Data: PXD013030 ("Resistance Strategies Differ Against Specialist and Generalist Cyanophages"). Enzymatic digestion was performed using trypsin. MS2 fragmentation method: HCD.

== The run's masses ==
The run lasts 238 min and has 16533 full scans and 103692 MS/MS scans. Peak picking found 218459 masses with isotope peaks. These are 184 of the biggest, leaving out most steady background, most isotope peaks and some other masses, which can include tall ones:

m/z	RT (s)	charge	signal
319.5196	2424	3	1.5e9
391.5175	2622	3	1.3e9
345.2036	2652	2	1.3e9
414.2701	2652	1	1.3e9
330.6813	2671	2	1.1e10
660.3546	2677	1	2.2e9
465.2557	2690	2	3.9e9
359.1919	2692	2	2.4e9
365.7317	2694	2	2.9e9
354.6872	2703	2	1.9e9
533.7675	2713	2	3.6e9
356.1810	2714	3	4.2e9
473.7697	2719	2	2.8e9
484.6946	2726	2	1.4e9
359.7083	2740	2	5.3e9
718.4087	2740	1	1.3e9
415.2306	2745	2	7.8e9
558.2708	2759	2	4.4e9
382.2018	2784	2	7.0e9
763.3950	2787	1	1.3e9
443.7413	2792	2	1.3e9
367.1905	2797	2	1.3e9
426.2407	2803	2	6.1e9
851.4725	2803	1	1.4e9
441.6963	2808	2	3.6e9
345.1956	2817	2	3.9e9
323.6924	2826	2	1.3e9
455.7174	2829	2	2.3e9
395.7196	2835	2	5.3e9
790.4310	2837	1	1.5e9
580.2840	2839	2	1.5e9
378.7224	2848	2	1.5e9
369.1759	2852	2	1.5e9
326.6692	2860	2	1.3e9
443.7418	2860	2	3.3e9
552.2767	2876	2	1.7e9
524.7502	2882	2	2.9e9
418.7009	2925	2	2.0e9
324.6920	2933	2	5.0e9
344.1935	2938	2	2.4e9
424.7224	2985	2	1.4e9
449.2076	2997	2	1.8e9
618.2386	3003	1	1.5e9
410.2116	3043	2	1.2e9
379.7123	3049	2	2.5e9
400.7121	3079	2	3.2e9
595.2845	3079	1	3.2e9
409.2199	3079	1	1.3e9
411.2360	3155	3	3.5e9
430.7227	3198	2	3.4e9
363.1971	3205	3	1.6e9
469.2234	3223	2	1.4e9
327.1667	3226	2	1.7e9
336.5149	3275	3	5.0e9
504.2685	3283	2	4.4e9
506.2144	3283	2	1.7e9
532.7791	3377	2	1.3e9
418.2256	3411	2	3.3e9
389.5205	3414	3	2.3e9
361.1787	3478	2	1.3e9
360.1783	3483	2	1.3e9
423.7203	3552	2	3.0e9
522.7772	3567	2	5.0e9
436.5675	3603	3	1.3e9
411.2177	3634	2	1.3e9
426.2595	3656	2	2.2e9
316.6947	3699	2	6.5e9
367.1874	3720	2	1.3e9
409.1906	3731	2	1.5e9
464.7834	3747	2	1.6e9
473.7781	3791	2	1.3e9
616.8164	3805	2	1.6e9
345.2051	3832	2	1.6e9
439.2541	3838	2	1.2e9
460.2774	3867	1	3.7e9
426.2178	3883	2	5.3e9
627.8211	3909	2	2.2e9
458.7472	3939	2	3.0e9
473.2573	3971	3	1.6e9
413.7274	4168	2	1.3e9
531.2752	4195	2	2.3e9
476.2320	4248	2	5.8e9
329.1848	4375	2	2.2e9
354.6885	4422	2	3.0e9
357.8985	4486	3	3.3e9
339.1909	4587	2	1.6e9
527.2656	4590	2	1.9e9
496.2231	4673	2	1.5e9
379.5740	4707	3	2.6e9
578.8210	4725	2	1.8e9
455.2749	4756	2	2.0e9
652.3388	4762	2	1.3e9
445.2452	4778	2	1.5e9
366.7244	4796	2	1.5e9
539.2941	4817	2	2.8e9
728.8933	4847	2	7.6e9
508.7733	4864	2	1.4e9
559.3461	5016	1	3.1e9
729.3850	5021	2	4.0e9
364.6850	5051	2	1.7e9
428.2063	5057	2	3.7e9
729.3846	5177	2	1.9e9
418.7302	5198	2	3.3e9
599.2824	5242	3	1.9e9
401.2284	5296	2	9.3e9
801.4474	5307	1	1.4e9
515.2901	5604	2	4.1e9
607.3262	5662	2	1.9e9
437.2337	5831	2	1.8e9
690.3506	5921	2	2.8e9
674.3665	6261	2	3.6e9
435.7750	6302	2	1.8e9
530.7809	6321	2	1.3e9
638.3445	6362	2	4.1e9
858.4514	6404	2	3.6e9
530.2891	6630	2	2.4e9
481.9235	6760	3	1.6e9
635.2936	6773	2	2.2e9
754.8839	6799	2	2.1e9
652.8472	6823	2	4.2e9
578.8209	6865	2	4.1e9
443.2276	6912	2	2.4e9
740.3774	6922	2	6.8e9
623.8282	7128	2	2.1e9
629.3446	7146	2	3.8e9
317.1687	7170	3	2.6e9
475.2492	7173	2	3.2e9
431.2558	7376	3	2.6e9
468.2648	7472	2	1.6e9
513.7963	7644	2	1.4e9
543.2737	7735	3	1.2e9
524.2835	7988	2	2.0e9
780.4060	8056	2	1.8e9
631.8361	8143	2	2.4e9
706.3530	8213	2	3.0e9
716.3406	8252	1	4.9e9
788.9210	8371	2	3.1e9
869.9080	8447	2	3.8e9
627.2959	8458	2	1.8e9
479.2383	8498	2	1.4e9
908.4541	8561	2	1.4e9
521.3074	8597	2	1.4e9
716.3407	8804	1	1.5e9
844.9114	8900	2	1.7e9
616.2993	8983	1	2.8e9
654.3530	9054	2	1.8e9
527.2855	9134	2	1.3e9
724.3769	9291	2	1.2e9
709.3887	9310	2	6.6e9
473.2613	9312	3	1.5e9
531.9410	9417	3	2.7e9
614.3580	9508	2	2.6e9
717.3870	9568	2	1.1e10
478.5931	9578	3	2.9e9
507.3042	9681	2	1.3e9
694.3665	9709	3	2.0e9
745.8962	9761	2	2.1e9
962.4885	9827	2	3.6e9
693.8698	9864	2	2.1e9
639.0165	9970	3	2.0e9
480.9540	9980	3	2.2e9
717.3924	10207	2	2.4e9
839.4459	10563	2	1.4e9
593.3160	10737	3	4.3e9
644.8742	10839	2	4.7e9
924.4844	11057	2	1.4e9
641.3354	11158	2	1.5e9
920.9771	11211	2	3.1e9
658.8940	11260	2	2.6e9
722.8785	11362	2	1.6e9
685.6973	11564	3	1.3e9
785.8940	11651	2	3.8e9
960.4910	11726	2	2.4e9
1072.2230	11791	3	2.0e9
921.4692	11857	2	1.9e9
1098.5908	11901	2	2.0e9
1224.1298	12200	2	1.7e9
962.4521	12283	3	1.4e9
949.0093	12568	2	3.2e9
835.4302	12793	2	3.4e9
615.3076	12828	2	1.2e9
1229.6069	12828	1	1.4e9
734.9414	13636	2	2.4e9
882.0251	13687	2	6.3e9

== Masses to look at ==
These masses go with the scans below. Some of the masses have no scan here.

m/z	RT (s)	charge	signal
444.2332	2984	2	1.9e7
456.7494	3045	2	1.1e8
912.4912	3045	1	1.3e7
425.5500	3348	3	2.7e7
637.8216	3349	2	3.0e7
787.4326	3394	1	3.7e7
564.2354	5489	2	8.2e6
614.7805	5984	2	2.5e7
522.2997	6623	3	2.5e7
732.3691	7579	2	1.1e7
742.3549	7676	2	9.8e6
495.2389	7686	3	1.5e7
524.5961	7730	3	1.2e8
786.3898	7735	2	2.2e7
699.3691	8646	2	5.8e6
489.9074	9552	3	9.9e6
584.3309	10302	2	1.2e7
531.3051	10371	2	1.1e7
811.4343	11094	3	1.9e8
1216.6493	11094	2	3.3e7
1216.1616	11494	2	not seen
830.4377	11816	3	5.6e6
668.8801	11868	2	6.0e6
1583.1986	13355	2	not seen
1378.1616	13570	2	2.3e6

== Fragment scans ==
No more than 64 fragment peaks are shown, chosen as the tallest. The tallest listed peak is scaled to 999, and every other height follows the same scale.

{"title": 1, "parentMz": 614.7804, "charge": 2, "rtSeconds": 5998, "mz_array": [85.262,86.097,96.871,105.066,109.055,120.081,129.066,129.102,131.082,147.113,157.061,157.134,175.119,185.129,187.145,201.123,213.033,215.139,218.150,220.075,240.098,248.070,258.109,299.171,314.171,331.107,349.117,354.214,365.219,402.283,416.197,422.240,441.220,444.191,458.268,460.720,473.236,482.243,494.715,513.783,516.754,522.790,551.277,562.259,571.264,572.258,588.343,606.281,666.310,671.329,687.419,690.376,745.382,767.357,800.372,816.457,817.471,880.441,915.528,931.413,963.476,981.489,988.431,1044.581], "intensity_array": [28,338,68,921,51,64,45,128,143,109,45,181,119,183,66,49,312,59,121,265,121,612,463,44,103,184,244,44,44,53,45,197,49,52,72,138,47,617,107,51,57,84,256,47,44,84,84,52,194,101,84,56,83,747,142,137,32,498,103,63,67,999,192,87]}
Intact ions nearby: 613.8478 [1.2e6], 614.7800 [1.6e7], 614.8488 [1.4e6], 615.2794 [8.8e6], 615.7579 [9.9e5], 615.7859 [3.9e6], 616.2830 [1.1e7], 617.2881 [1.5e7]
Fragment matches:
ion	m/z
y1	147.113
y2	218.150
y3	365.219
y4	422.240
y5	551.277
y6	666.310
y7	767.357
y8	880.441
y9	981.489
y10^2	571.264
b2	248.070
b3	349.117
y1-18	129.102
y2-17	201.123
y9-18	963.476
y9-18^2	482.243
y10-18^2	562.259
b3-18	331.107
b4-18	444.191
a2	220.075
TL-28 internal	187.145
TL internal	215.139
L/I immonium	86.097
F immonium	120.081
Candidate: SC(+57.02)TLTDEGFAK
ID confidence: confident

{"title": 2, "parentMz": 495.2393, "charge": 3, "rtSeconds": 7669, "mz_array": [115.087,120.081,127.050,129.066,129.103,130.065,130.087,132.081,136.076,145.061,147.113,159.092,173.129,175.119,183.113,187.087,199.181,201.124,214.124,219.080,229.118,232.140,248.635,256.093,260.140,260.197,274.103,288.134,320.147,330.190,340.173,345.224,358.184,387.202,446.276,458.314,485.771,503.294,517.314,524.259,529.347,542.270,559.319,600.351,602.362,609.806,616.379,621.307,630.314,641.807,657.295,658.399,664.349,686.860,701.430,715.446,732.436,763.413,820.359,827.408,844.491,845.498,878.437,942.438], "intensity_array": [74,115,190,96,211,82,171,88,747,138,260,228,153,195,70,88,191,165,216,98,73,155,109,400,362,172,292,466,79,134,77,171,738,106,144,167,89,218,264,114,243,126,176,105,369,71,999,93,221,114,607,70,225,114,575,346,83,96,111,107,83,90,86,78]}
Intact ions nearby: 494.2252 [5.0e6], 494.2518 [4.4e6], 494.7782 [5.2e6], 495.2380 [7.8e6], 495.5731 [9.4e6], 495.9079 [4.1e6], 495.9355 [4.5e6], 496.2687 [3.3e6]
Fragment matches:
ion	m/z
y1	147.113
y2	260.197
y3	446.276
y4	517.314
y5	664.349
y6	827.408
y7	942.438
b4	358.184
b6	542.270
b7	657.295
b8	820.359
y1-18	129.103
y1-17	130.087
y5-64	600.351
y6-64	763.413
y7-64	878.437
b4-18	340.173
b6-18	524.259
b7-18^2	320.147
a4	330.190
Y immonium	136.076
W immonium	159.092
Candidate: RGGSPSDYM(+15.99)AWLK
ID confidence: confident

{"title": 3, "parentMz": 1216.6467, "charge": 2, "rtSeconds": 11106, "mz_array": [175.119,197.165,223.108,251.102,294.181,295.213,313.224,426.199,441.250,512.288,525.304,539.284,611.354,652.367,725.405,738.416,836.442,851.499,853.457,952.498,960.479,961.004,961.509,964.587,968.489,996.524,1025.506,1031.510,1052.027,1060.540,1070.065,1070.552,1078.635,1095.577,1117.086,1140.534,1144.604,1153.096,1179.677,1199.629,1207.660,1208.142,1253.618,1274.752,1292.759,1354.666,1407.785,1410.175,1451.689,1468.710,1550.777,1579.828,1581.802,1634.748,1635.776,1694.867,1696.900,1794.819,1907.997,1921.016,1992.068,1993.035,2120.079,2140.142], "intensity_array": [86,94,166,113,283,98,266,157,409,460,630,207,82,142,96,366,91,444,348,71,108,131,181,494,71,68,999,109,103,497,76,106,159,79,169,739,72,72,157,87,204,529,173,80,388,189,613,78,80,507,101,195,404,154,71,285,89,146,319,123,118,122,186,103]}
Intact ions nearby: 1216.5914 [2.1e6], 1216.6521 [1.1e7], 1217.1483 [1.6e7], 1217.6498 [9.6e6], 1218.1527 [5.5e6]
Fragment matches:
ion	m/z
y2	294.181
y3	441.250
y4	512.288
y5	611.354
y6	725.405
y7	853.457
y8	968.489
y9	1025.506
y10	1140.534
y11	1253.618
y12	1354.666
y13	1468.710
y14	1581.802
y15	1694.867
y18	1907.997
y20	2120.079
y20^2	1060.540
y21^2	1117.086
b3	313.224
b5	525.304
b8	738.416
b9	851.499
b10	964.587
b11	1078.635
b12	1179.677
b13	1292.759
b14	1407.785
b16	1579.828
b19	1921.016
b19^2	961.004
b20^2	996.524
b21^2	1070.065
y13-17	1451.689
y20-17^2	1052.027
b3-18	295.213
b13-18	1274.752
b19-17^2	952.498
p-17^2	1208.142
PDGGV internal	426.199
PDGGVI internal	539.284
b19^2 iso1	961.509
Candidate: KALPDGGVIINTLN(+0.98)GDQNVAFFK
ID confidence: confident

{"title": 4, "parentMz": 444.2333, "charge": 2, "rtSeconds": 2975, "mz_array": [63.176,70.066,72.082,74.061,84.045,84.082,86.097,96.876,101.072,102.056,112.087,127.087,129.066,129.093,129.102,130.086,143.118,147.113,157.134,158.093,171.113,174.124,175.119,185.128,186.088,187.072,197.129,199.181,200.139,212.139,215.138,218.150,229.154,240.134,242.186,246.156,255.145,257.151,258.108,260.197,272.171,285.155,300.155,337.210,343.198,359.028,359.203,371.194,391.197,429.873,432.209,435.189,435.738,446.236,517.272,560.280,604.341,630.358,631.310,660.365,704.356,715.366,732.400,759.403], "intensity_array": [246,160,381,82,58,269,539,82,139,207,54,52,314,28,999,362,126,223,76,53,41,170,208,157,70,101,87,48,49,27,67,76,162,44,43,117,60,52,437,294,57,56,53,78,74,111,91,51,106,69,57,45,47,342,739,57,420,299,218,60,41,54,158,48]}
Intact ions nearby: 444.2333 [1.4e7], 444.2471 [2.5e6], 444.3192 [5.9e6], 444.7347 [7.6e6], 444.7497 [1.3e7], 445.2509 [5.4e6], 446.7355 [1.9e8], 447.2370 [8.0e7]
Fragment matches:
ion	m/z
y1	175.119
y2	272.171
y3	359.203
y4	446.236
y5	517.272
y6	630.358
y7	759.403
b2	129.066
b3	258.108
b4	371.194
y1-17	158.093
y2-17	255.145
a2	101.072
a4	343.198
GQ(+0.98)I internal	300.155
P immonium	70.066
L/I immonium	86.097
R-17 immonium	112.087
Candidate: AGQ(+0.98)IASSPR
ID confidence: confident

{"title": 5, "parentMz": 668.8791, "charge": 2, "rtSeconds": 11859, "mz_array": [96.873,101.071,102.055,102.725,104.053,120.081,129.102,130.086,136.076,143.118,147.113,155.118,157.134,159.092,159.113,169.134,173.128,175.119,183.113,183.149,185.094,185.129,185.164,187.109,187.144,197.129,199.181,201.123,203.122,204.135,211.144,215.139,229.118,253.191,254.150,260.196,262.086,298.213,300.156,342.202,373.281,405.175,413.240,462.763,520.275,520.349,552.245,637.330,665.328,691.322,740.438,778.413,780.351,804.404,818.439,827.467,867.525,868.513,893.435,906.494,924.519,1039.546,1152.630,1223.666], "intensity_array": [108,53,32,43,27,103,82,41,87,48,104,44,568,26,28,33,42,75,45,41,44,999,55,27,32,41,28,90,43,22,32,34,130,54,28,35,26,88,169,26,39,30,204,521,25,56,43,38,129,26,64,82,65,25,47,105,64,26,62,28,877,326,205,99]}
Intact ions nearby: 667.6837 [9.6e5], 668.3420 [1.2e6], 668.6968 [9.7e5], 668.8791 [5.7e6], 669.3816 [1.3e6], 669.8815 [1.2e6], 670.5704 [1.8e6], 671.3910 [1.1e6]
Fragment matches:
ion	m/z
y1	147.113
y2	260.196
y3	373.281
y4	520.349
y6	740.438
y7	827.467
y8	924.519
y8^2	462.763
y9	1039.546
y9^2	520.275
y10	1152.630
y11	1223.666
b2	185.129
b3	298.213
b4	413.240
y1-18	129.102
y1-17	130.086
a2	157.134
LD-28 internal	201.123
LD internal	229.118
ALD internal	300.156
PSGY internal	405.175
PSGYF internal	552.245
PSGYFL internal	665.328
F immonium	120.081
Y immonium	136.076
Candidate: IALDPSGYFLIK
ID confidence: confident

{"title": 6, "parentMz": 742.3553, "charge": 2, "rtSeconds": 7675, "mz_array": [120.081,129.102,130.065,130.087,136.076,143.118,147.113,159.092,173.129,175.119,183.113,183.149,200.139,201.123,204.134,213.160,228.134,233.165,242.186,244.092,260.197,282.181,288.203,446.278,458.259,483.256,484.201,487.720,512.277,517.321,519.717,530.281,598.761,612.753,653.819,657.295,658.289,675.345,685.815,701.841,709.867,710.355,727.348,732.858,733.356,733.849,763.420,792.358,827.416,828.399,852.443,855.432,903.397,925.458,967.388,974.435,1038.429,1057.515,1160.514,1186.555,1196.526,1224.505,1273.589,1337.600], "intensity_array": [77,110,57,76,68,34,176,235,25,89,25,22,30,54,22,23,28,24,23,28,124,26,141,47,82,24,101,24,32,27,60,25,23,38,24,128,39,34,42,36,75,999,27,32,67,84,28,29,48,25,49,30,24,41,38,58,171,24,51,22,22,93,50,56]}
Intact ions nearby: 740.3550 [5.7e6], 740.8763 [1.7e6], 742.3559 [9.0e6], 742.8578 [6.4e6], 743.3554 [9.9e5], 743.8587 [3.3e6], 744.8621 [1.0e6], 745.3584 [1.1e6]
The same neutral mass as scan 2, at another charge and at about the same time. Recurring here: scan 2's b7, y1, y2, y3, y4 and y6.
Fragment matches:
ion	m/z
y1	147.113
y2	260.197
y3	446.278
y4	517.321
y6	827.416
b7	657.295
b9	967.388
b9^2	484.201
b10	1038.429
b10^2	519.717
b11	1224.505
b11^2	612.753
b12	1337.600
y1-18	129.102
y1-17	130.087
y2-18	242.186
y10-17	1196.526
y10-17^2	598.761
b9-64	903.397
b10-64	974.435
b11-64	1160.514
b12-64	1273.589
p-64^2	710.355
p-18^2	733.356
p-17^2	733.849
Y immonium	136.076
W immonium	159.092
Candidate: RGGSPSDYM(+15.99)AWLK
ID confidence: probable

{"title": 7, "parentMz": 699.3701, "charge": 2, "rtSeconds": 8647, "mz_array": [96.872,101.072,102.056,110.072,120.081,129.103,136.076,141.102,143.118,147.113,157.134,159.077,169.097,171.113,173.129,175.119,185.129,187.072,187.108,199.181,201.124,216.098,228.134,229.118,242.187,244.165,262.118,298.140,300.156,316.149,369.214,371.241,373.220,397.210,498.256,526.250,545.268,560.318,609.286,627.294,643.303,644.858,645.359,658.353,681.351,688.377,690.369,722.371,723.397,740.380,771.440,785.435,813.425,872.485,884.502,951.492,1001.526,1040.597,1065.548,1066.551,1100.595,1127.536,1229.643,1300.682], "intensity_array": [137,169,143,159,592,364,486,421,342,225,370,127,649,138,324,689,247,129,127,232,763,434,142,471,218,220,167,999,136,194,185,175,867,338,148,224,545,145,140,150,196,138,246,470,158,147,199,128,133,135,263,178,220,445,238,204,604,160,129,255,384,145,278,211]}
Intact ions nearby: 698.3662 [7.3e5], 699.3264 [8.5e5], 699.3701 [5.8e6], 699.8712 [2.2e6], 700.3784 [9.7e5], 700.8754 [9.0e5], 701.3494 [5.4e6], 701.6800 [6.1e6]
Fragment matches:
ion	m/z
y1	175.119
y3	373.220
y5	545.268
y6	658.353
y7	771.440
y8	872.485
y9	1001.526
y10	1100.595
y11	1229.643
y12	1300.682
b2	169.097
b3	298.140
b4	397.210
b5	526.250
b6	627.294
b7	740.380
b6-18	609.286
b7-18	722.371
a2	141.102
a4	369.214
a5	498.256
p-18^2	690.369
LG-28 internal	143.118
LG internal	171.113
EV-28 internal	201.124
EV internal	229.118
AEV internal	300.156
E immonium	102.056
Candidate: PAEVETLLGDPTR
ID confidence: confident

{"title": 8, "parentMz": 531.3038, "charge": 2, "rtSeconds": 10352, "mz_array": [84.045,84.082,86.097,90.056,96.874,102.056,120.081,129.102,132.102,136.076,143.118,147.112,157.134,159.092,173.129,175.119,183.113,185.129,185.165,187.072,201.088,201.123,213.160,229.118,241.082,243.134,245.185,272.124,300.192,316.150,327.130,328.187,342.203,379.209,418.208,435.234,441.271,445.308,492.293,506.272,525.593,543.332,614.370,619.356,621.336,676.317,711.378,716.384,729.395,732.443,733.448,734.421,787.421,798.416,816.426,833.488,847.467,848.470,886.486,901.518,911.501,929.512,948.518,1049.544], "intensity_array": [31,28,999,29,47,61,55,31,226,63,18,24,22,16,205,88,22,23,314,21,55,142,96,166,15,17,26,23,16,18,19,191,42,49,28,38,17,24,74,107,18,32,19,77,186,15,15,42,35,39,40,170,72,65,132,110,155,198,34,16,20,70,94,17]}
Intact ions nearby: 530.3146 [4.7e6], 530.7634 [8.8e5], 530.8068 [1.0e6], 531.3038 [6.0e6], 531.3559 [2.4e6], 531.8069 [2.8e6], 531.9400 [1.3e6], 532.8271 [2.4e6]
Fragment matches:
ion	m/z
y1	175.119
y3	379.209
y4	492.293
y5	621.336
y6	734.421
y7	833.488
y8	948.518
b2	229.118
b3	328.187
b4	441.271
a2	201.123
a3	300.192
IE internal	243.134
VIE internal	342.203
E-18 immonium	84.045
L/I immonium	86.097
E immonium	102.056
F immonium	120.081
Candidate: IDVIEIGFR
ID confidence: confident
Probable co-eluting peptide: VIDLLAPYR, 2+, precursor 530.31. Ions: b2 213.160, y3 435.234, y4 506.272, y5 619.356, y6 732.443, y7 847.467

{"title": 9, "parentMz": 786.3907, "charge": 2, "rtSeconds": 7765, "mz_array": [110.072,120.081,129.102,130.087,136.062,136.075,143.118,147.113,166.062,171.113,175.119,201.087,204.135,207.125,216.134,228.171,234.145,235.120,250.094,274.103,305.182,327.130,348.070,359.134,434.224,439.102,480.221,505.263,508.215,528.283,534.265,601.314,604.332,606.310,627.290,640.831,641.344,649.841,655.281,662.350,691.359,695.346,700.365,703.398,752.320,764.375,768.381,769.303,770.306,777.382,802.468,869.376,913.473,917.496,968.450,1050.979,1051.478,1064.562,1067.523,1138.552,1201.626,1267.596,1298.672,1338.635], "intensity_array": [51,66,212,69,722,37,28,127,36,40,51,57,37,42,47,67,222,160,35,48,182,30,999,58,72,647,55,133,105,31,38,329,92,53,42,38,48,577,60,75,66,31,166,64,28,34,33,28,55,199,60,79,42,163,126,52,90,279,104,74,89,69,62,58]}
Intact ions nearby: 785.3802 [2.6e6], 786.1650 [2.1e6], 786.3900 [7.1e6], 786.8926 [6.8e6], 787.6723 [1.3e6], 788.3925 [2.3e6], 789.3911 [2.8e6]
Fragment matches:
ion	m/z
y1	147.113
y2	234.145
y3	305.182
y4	434.224
y5	505.263
y6	604.332
y7	703.398
y8	802.468
y9	917.496
y10	1064.562
y11	1201.626
y11^2	601.314
y12	1298.672
y12^2	649.841
y13^2	700.365
b3	274.103
b5	508.215
b6	655.281
b7	770.306
b8	869.376
b9	968.450
b10	1067.523
b10^2	534.265
b11	1138.552
b12	1267.596
b13	1338.635
y1-18	129.102
y1-17	130.087
y2-18	216.134
y12-18^2	640.831
y13-18^2	691.359
a5	480.221
a6	627.290
p-18^2	777.382
VA-28 internal	143.118
VA internal	171.113
AE internal	201.087
PH-28 internal	207.125
PH internal	235.120
H immonium	110.072
F immonium	120.081
Candidate: GDTPHFDVVVAEASK
ID confidence: confident

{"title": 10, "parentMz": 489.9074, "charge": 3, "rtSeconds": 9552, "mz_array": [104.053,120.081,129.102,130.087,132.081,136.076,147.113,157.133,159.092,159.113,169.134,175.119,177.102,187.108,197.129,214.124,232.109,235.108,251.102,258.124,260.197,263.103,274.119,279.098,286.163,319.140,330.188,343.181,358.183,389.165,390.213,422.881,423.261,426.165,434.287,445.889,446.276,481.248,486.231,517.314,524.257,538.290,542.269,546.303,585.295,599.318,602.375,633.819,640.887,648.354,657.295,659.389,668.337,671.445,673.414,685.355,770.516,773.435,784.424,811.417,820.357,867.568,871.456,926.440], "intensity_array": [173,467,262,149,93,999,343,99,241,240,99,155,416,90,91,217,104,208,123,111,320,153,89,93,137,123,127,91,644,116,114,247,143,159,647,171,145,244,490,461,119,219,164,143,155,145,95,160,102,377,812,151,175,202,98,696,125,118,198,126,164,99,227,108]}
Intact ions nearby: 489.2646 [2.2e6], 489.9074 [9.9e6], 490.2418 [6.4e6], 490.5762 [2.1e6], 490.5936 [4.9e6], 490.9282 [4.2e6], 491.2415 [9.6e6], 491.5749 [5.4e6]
Compared with scan 6, this peptide measures about 16.00 Da lighter. Recurring here: scan 6's b7, y1, y2, y3 and y4. Shifted by that mass: that scan's y6 to 811.417.
Fragment matches:
ion	m/z
y1	147.113
y2	260.197
y3	446.276
y4	517.314
y5	648.354
y6	811.417
y7	926.440
b4	358.183
b6	542.269
b7	657.295
b8	820.357
y1-18	129.102
y1-17	130.087
b6-18	524.257
a4	330.188
MAW internal	389.165
M immonium	104.053
Y immonium	136.076
W immonium	159.092
Candidate: RGGSPSDYMAWLK
ID confidence: confident

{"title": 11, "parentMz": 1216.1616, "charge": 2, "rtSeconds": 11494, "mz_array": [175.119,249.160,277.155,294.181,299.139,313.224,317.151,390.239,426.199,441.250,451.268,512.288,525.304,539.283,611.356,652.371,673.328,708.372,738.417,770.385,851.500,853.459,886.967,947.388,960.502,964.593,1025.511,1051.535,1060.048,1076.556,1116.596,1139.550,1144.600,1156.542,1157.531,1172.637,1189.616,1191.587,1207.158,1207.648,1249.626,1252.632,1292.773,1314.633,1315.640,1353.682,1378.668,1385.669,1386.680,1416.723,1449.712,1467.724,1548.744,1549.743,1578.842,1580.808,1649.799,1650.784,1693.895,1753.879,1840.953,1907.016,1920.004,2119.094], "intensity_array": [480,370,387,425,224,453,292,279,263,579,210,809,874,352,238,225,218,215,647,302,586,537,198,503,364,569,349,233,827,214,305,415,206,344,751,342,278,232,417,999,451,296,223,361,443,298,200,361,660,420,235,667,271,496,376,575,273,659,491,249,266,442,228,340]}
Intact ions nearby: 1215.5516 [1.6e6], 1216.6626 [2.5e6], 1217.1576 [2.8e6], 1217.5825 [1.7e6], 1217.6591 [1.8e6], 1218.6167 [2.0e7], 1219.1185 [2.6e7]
Compared with scan 3, the neutral mass is about 0.97 Da lighter. The peaks in common include scan 3's b9, b10, y2, y3, y4, y5, y7 and y9. Moved by the same mass: that scan's b16 to 1578.842, y10 to 1139.550, y11 to 1252.632, y12 to 1353.682, y13 to 1467.724.
Fragment matches:
ion	m/z
y2	294.181
y3	441.250
y4	512.288
y5	611.356
y7	853.459
y9	1025.511
y10	1139.550
y11	1252.632
y12	1353.682
y13	1467.724
y14	1580.808
y15	1693.895
y18	1907.016
y20	2119.094
y20^2	1060.048
y21^2	1116.596
b3	313.224
b5	525.304
b8	738.417
b9	851.500
b10	964.593
b16	1578.842
y2-17	277.155
y6-17	708.372
y13-18	1449.712
y20-17^2	1051.535
p-18^2	1207.158
p-17^2	1207.648
PDGGV internal	426.199
PDGGVI internal	539.283
Candidate: KALPDGGVIINTLNGDQNVAFFK
ID confidence: probable

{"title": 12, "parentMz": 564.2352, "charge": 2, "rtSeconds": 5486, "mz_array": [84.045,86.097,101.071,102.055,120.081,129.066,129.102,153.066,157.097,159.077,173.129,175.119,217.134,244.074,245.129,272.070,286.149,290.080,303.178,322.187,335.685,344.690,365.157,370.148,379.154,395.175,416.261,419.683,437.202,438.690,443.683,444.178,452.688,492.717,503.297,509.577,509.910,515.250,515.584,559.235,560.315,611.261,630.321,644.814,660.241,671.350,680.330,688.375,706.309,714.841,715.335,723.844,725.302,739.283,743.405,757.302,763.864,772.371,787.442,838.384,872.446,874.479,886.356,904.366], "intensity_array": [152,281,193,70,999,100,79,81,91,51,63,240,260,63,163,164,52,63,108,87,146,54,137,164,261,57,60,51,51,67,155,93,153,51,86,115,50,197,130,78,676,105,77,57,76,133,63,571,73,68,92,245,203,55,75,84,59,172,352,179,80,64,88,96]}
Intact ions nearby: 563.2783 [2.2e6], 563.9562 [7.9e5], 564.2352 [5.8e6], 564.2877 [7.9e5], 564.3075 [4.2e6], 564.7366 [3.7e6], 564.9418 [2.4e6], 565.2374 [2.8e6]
Fragment matches:
ion	m/z
y1	175.119
y2	322.187
y4	611.261
y5	725.302
y6	838.384
b2	290.080
b2-18	272.070
a1	102.055
E-18 immonium	84.045
L/I immonium	86.097
F immonium	120.081
Candidate: EC(+57.02)LNC(+57.02)EFR
ID confidence: confident

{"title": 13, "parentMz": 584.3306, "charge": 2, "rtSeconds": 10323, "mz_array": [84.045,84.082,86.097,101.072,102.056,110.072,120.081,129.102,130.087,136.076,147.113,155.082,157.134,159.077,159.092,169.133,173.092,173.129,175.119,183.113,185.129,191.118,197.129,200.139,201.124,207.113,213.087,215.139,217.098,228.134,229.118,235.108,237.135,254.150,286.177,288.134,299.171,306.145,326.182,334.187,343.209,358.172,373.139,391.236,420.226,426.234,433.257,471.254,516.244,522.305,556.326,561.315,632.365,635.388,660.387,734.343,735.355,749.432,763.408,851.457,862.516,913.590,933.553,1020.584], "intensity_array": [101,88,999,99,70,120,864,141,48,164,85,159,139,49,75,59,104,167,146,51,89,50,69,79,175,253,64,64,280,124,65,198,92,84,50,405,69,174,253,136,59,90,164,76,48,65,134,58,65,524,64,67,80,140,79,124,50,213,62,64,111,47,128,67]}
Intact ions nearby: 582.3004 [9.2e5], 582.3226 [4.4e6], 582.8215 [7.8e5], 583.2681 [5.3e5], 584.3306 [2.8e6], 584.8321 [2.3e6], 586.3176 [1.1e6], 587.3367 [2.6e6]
Fragment matches:
ion	m/z
y3	326.182
y5	522.305
y6	635.388
y7	749.432
y8	862.516
y9	933.553
y10	1020.584
b2	235.108
b3	306.145
b2-18	217.098
b3-18	288.134
b5-17	516.244
a2	207.113
AL-28 internal	157.134
SA internal	159.077
PV-28 internal	169.133
AL internal	185.129
PV internal	197.129
LN-28 internal	200.139
LN internal	228.134
VH internal	237.135
ALN internal	299.171
PVH internal	334.187
PVHV internal	433.257
L/I immonium	86.097
H immonium	110.072
F immonium	120.081
Candidate: FSALNLPVHVA
ID confidence: confident

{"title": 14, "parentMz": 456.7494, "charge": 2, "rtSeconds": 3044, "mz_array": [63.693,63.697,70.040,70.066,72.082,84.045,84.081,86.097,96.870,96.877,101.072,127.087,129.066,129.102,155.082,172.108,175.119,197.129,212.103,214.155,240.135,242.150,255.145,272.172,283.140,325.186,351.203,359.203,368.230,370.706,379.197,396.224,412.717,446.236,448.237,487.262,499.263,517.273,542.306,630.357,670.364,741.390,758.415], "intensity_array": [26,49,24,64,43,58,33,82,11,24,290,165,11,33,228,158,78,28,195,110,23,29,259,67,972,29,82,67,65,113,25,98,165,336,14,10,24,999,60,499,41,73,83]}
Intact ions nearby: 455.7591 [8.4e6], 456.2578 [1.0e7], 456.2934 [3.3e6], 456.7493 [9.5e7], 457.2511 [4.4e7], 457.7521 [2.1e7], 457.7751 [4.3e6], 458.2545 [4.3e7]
Relative to scan 4, this peptide measures about 25.03 Da heavier. Shared peaks include scan 4's y1, y2, y3, y4, y5 and y6. Moved by the same mass: scan 4's b3 to 283.140, b4 to 396.224.
Fragment matches:
ion	m/z
y1	175.119
y2	272.172
y3	359.203
y4	446.236
y5	517.273
y6	630.357
y7	758.415
b2	155.082
b3	283.140
b4	396.224
y5-18	499.263
y7-17	741.390
y7-18^2	370.706
b4-17	379.197
a2	127.087
a3	255.145
a4	368.230
p-17^2	448.237
QI-28 internal	214.155
QI internal	242.150
P immonium	70.066
Q-17 immonium	84.045
L/I immonium	86.097
Q immonium	101.072
Candidate: (+26.02)-AGQIASSPR
ID confidence: probable

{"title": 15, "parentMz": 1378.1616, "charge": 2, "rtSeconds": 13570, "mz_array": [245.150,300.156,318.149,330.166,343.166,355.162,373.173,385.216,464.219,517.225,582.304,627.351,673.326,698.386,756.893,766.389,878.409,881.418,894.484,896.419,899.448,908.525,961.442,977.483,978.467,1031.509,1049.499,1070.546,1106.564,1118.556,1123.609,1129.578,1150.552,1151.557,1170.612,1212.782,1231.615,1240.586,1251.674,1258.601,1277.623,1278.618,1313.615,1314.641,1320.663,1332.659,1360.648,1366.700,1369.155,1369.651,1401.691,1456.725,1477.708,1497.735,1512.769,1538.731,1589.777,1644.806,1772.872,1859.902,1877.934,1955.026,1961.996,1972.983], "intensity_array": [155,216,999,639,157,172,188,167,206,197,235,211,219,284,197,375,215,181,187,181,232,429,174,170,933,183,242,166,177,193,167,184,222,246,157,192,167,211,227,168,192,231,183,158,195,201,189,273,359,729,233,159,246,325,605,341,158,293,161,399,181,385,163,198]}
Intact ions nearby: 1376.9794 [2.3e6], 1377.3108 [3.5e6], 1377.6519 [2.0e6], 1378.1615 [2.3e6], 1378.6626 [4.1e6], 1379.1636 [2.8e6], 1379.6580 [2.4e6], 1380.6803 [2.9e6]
Fragment matches:
ion	m/z
y3	385.216
y5	627.351
y6	698.386
y8	908.525
y10	1123.609
y11	1251.674
y12	1366.700
y13	1497.735
y14	1644.806
y15	1772.872
y16	1859.902
y17	1972.983
b8	896.419
b8-18	878.409
p-18^2	1369.155
p-17^2	1369.651
Candidate: EFFGSSQLSQFMDQTNPLAELTHK
ID confidence: confident

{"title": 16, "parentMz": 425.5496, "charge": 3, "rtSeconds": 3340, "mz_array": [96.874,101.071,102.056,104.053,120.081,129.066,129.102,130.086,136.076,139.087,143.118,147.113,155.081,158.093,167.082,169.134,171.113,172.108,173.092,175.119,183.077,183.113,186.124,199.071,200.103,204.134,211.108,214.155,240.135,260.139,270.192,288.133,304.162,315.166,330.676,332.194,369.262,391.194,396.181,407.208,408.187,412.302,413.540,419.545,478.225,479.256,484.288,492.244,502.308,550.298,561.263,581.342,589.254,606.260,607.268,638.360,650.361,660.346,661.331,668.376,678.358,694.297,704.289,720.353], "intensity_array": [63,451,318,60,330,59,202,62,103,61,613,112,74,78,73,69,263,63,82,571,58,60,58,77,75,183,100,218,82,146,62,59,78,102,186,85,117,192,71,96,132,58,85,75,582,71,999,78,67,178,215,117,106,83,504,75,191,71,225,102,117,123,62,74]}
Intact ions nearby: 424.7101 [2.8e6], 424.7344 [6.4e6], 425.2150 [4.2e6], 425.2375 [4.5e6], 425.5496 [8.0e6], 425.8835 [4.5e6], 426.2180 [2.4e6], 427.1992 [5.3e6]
Fragment matches:
ion	m/z
y1	175.119
y2	304.162
y3	391.194
y4	478.225
y5	607.268
y6	694.297
y7^2	396.181
b2	270.192
b3	369.262
b4	484.288
b5	581.342
b6	668.376
y1-17	158.093
y5-18	589.254
b6-18	650.361
p-18^3	419.545
E immonium	102.056
Candidate: RLVDPSESSER
ID confidence: confident

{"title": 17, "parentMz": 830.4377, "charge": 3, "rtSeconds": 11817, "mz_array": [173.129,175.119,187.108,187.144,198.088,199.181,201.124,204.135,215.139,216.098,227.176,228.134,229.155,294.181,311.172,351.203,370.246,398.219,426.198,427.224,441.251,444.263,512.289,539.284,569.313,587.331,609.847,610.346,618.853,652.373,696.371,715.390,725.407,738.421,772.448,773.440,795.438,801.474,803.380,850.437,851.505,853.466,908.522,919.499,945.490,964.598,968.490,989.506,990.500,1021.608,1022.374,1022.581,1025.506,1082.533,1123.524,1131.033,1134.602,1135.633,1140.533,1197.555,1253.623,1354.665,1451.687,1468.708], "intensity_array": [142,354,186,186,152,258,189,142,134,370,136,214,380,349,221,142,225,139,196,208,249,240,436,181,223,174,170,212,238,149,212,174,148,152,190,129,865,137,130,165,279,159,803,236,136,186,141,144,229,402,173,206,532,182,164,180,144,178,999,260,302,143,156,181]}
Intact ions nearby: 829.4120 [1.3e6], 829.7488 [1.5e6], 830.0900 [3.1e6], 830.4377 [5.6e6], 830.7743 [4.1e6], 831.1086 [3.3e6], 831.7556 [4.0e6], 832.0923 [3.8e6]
Fragment matches: -
Candidate: unidentified

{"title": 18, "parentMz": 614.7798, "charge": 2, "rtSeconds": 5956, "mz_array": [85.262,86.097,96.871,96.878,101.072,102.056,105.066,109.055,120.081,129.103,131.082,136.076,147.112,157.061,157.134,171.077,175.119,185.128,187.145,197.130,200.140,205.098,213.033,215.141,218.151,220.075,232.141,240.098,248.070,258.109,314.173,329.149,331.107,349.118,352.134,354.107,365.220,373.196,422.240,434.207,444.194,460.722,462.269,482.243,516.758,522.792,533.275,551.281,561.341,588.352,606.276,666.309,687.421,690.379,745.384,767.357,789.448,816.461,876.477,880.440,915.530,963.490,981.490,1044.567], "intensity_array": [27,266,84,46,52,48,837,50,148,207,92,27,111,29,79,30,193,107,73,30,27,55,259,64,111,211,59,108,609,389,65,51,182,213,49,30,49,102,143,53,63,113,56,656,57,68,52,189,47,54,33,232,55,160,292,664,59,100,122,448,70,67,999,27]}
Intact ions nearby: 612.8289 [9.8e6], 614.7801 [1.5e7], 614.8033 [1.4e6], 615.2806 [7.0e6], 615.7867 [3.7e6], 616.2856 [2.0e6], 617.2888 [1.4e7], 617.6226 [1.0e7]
Same precursor as scan 1. The peaks in common include that scan's y2, y3, y4, y5, y6, y7, y8 and y9.
Fragment matches:
ion	m/z
y1	147.112
y2	218.151
y3	365.220
y4	422.240
y5	551.281
y6	666.309
y7	767.357
y8	880.440
y9	981.490
b2	248.070
b3	349.118
y1-18	129.103
y2-18	200.140
y5-18	533.275
y9-18^2	482.243
b3-18	331.107
b4-18	444.194
a2	220.075
TL-28 internal	187.145
TL-18 internal	197.130
GF internal	205.098
TL internal	215.141
L/I immonium	86.097
E immonium	102.056
F immonium	120.081
Candidate: SC(+57.02)TLTDEGFAK
ID confidence: confident

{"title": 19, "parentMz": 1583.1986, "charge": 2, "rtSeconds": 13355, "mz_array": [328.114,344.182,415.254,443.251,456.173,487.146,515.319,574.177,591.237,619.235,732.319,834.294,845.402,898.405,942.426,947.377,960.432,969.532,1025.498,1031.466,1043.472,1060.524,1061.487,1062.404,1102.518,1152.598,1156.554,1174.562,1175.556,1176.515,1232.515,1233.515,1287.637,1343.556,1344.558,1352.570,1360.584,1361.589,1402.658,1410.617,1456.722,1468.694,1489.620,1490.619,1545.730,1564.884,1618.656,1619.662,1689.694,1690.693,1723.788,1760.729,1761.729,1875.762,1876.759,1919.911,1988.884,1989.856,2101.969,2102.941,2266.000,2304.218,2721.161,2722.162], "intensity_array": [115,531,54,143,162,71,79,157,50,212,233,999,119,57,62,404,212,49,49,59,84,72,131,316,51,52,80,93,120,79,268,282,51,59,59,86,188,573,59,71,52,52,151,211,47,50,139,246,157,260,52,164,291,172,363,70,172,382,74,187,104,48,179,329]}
Fragment matches: -
Candidate: unknown

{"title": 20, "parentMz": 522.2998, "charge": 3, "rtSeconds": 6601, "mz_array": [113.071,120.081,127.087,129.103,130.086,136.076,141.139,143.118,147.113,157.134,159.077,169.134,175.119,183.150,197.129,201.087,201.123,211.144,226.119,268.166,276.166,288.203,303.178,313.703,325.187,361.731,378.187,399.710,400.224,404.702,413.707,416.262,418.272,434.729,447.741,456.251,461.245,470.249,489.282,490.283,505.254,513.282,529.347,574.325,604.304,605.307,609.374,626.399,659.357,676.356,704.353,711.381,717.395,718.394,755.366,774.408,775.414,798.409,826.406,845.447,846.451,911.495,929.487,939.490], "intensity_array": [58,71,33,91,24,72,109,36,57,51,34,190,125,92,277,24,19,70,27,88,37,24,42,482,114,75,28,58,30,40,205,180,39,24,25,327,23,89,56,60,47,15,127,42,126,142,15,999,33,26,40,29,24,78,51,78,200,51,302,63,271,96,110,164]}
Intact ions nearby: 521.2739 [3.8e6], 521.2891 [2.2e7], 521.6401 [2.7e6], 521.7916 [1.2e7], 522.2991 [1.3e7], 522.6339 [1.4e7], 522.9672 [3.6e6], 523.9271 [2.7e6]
Fragment matches:
ion	m/z
y1	175.119
y2	303.178
y3	416.262
y4	529.347
y5	626.399
y5^2	313.703
b6	755.366
b6^2	378.187
b7	826.406
b7^2	413.707
b8	939.490
b8^2	470.249
y5-17	609.374
y6-17^2	361.731
y10-18^2	574.325
b2-18	226.119
b7-18^2	404.702
b8-18^2	461.245
a7	798.409
a8	911.495
IP-28 internal	183.150
EA internal	201.087
IP internal	211.144
Candidate: DKRPEEAIPLIQR
ID confidence: confident

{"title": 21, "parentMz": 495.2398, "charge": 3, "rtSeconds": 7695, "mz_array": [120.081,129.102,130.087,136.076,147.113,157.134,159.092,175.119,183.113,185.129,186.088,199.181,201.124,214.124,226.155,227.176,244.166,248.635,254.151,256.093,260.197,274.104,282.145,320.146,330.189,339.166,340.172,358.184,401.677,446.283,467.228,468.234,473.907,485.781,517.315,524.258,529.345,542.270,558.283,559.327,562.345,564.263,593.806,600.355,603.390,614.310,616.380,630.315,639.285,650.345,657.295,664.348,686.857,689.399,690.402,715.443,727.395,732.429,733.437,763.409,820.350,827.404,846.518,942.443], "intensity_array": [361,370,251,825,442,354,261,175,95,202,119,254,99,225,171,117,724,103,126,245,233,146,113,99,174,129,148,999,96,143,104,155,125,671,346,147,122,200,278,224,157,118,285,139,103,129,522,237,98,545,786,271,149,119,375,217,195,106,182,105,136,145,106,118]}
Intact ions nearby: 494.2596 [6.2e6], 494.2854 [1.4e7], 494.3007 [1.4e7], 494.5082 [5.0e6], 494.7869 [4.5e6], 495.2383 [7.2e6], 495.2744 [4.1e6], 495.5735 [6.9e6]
Same precursor as scan 2 and at about the same time. Recurring here: scan 2's b8, y1, y2, y3, y4, y5, y6 and y7.
Fragment matches:
ion	m/z
y1	147.113
y2	260.197
y3	446.283
y4	517.315
y5	664.348
y6	827.404
y7	942.443
b4	358.184
b6	542.270
b7	657.295
b8	820.350
y1-18	129.102
y1-17	130.087
y5-64	600.355
b4-18	340.172
b6-18	524.258
b7-18	639.285
b7-18^2	320.146
b8-18^2	401.677
a4	330.189
p-64^3	473.907
Y immonium	136.076
W immonium	159.092
Candidate: RGGSPSDYM(+15.99)AWLK
ID confidence: confident

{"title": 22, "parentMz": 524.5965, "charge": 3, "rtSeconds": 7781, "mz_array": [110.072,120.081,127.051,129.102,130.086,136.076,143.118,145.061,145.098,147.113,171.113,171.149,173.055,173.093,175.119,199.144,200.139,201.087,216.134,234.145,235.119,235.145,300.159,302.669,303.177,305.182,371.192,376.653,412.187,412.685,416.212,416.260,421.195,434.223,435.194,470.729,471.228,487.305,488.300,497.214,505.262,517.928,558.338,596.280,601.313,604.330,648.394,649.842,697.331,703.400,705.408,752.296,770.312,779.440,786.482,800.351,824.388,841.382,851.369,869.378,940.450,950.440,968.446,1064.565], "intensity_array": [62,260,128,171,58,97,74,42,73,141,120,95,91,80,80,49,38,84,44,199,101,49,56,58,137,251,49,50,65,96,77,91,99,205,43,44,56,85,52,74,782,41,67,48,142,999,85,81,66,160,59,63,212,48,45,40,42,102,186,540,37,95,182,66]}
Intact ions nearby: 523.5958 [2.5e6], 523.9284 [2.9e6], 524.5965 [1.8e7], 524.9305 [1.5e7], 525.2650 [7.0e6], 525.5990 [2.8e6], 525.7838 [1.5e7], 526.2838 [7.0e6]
Same neutral mass as scan 9, at another charge and at about the same time. Recurring here: that scan's y3, y4, y5, y6, y7, y10, y11^2 and y12^2.
Fragment matches:
ion	m/z
y1	147.113
y2	234.145
y3	305.182
y4	434.223
y5	505.262
y6	604.330
y6^2	302.669
y7	703.400
y10	1064.565
y11^2	601.313
y12^2	649.842
b2	173.055
b7	770.312
b8	869.378
b8^2	435.194
b9	968.446
y1-18	129.102
y1-17	130.086
y2-18	216.134
y4-18	416.212
b7-18	752.296
b7-18^2	376.653
b8-18	851.369
b9-18	950.440
a2	145.061
a8	841.382
a9	940.450
VA-28 internal	143.118
VA internal	171.113
VV-28 internal	171.149
AE-28 internal	173.093
VV internal	199.144
AE internal	201.087
PH internal	235.119
VAEA internal	371.192
PHFD internal	497.214
PHFDV internal	596.280
H immonium	110.072
F immonium	120.081
y2 iso1	235.145
Candidate: GDTPHFDVVVAEASK
ID confidence: confident

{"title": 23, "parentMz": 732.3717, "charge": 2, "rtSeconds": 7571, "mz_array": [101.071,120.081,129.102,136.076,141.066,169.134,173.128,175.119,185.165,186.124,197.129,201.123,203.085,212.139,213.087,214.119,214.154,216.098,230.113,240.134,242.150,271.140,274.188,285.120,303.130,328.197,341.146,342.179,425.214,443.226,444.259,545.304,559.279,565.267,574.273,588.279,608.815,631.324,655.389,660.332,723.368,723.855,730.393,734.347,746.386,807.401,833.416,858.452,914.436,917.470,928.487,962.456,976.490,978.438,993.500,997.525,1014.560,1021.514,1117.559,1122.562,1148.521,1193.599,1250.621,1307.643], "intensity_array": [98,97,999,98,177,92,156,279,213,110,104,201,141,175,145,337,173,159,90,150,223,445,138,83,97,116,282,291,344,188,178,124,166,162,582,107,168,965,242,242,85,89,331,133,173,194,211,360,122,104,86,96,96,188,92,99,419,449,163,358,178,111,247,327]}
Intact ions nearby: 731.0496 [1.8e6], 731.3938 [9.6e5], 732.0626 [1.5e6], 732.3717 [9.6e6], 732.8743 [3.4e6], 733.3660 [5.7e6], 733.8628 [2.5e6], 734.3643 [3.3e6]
Fragment matches:
ion	m/z
y1	175.119
y2	274.188
y5	631.324
y6	730.393
y7	858.452
y8	1021.514
y9	1122.562
y10	1193.599
y11	1250.621
y12	1307.643
b2	214.119
b3	271.140
b4	342.179
b5	443.226
b7	734.347
b8	833.416
b5-18	425.214
b6-18	588.279
a1	129.102
a2	186.124
p-18^2	723.368
p-17^2	723.855
VP-28 internal	169.134
VP internal	197.129
GAT internal	230.113
Q immonium	101.071
Y immonium	136.076
Candidate: (+57.02)-VGGATYQVPMEVR
ID confidence: probable

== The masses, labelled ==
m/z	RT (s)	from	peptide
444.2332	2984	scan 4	AGQ(+0.98)IASSPR
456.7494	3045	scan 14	(+26.02)-AGQIASSPR
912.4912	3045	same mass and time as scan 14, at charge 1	(+26.02)-AGQIASSPR
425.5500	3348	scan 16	RLVDPSESSER
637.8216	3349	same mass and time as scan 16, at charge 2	RLVDPSESSER
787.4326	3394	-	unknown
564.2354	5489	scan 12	EC(+57.02)LNC(+57.02)EFR
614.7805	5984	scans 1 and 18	SC(+57.02)TLTDEGFAK
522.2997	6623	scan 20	DKRPEEAIPLIQR
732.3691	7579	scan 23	(+57.02)-VGGATYQVPMEVR
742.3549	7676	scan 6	RGGSPSDYM(+15.99)AWLK
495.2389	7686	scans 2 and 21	RGGSPSDYM(+15.99)AWLK
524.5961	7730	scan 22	GDTPHFDVVVAEASK
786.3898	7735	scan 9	GDTPHFDVVVAEASK
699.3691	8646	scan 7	PAEVETLLGDPTR
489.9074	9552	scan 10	RGGSPSDYMAWLK
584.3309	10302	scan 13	FSALNLPVHVA
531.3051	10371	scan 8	IDVIEIGFR
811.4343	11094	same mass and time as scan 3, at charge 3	KALPDGGVIINTLN(+0.98)GDQNVAFFK
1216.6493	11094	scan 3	KALPDGGVIINTLN(+0.98)GDQNVAFFK
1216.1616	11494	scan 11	KALPDGGVIINTLNGDQNVAFFK
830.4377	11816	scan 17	unknown
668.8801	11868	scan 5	IALDPSGYFLIK
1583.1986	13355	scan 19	unknown
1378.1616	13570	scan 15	EFFGSSQLSQFMDQTNPLAELTHK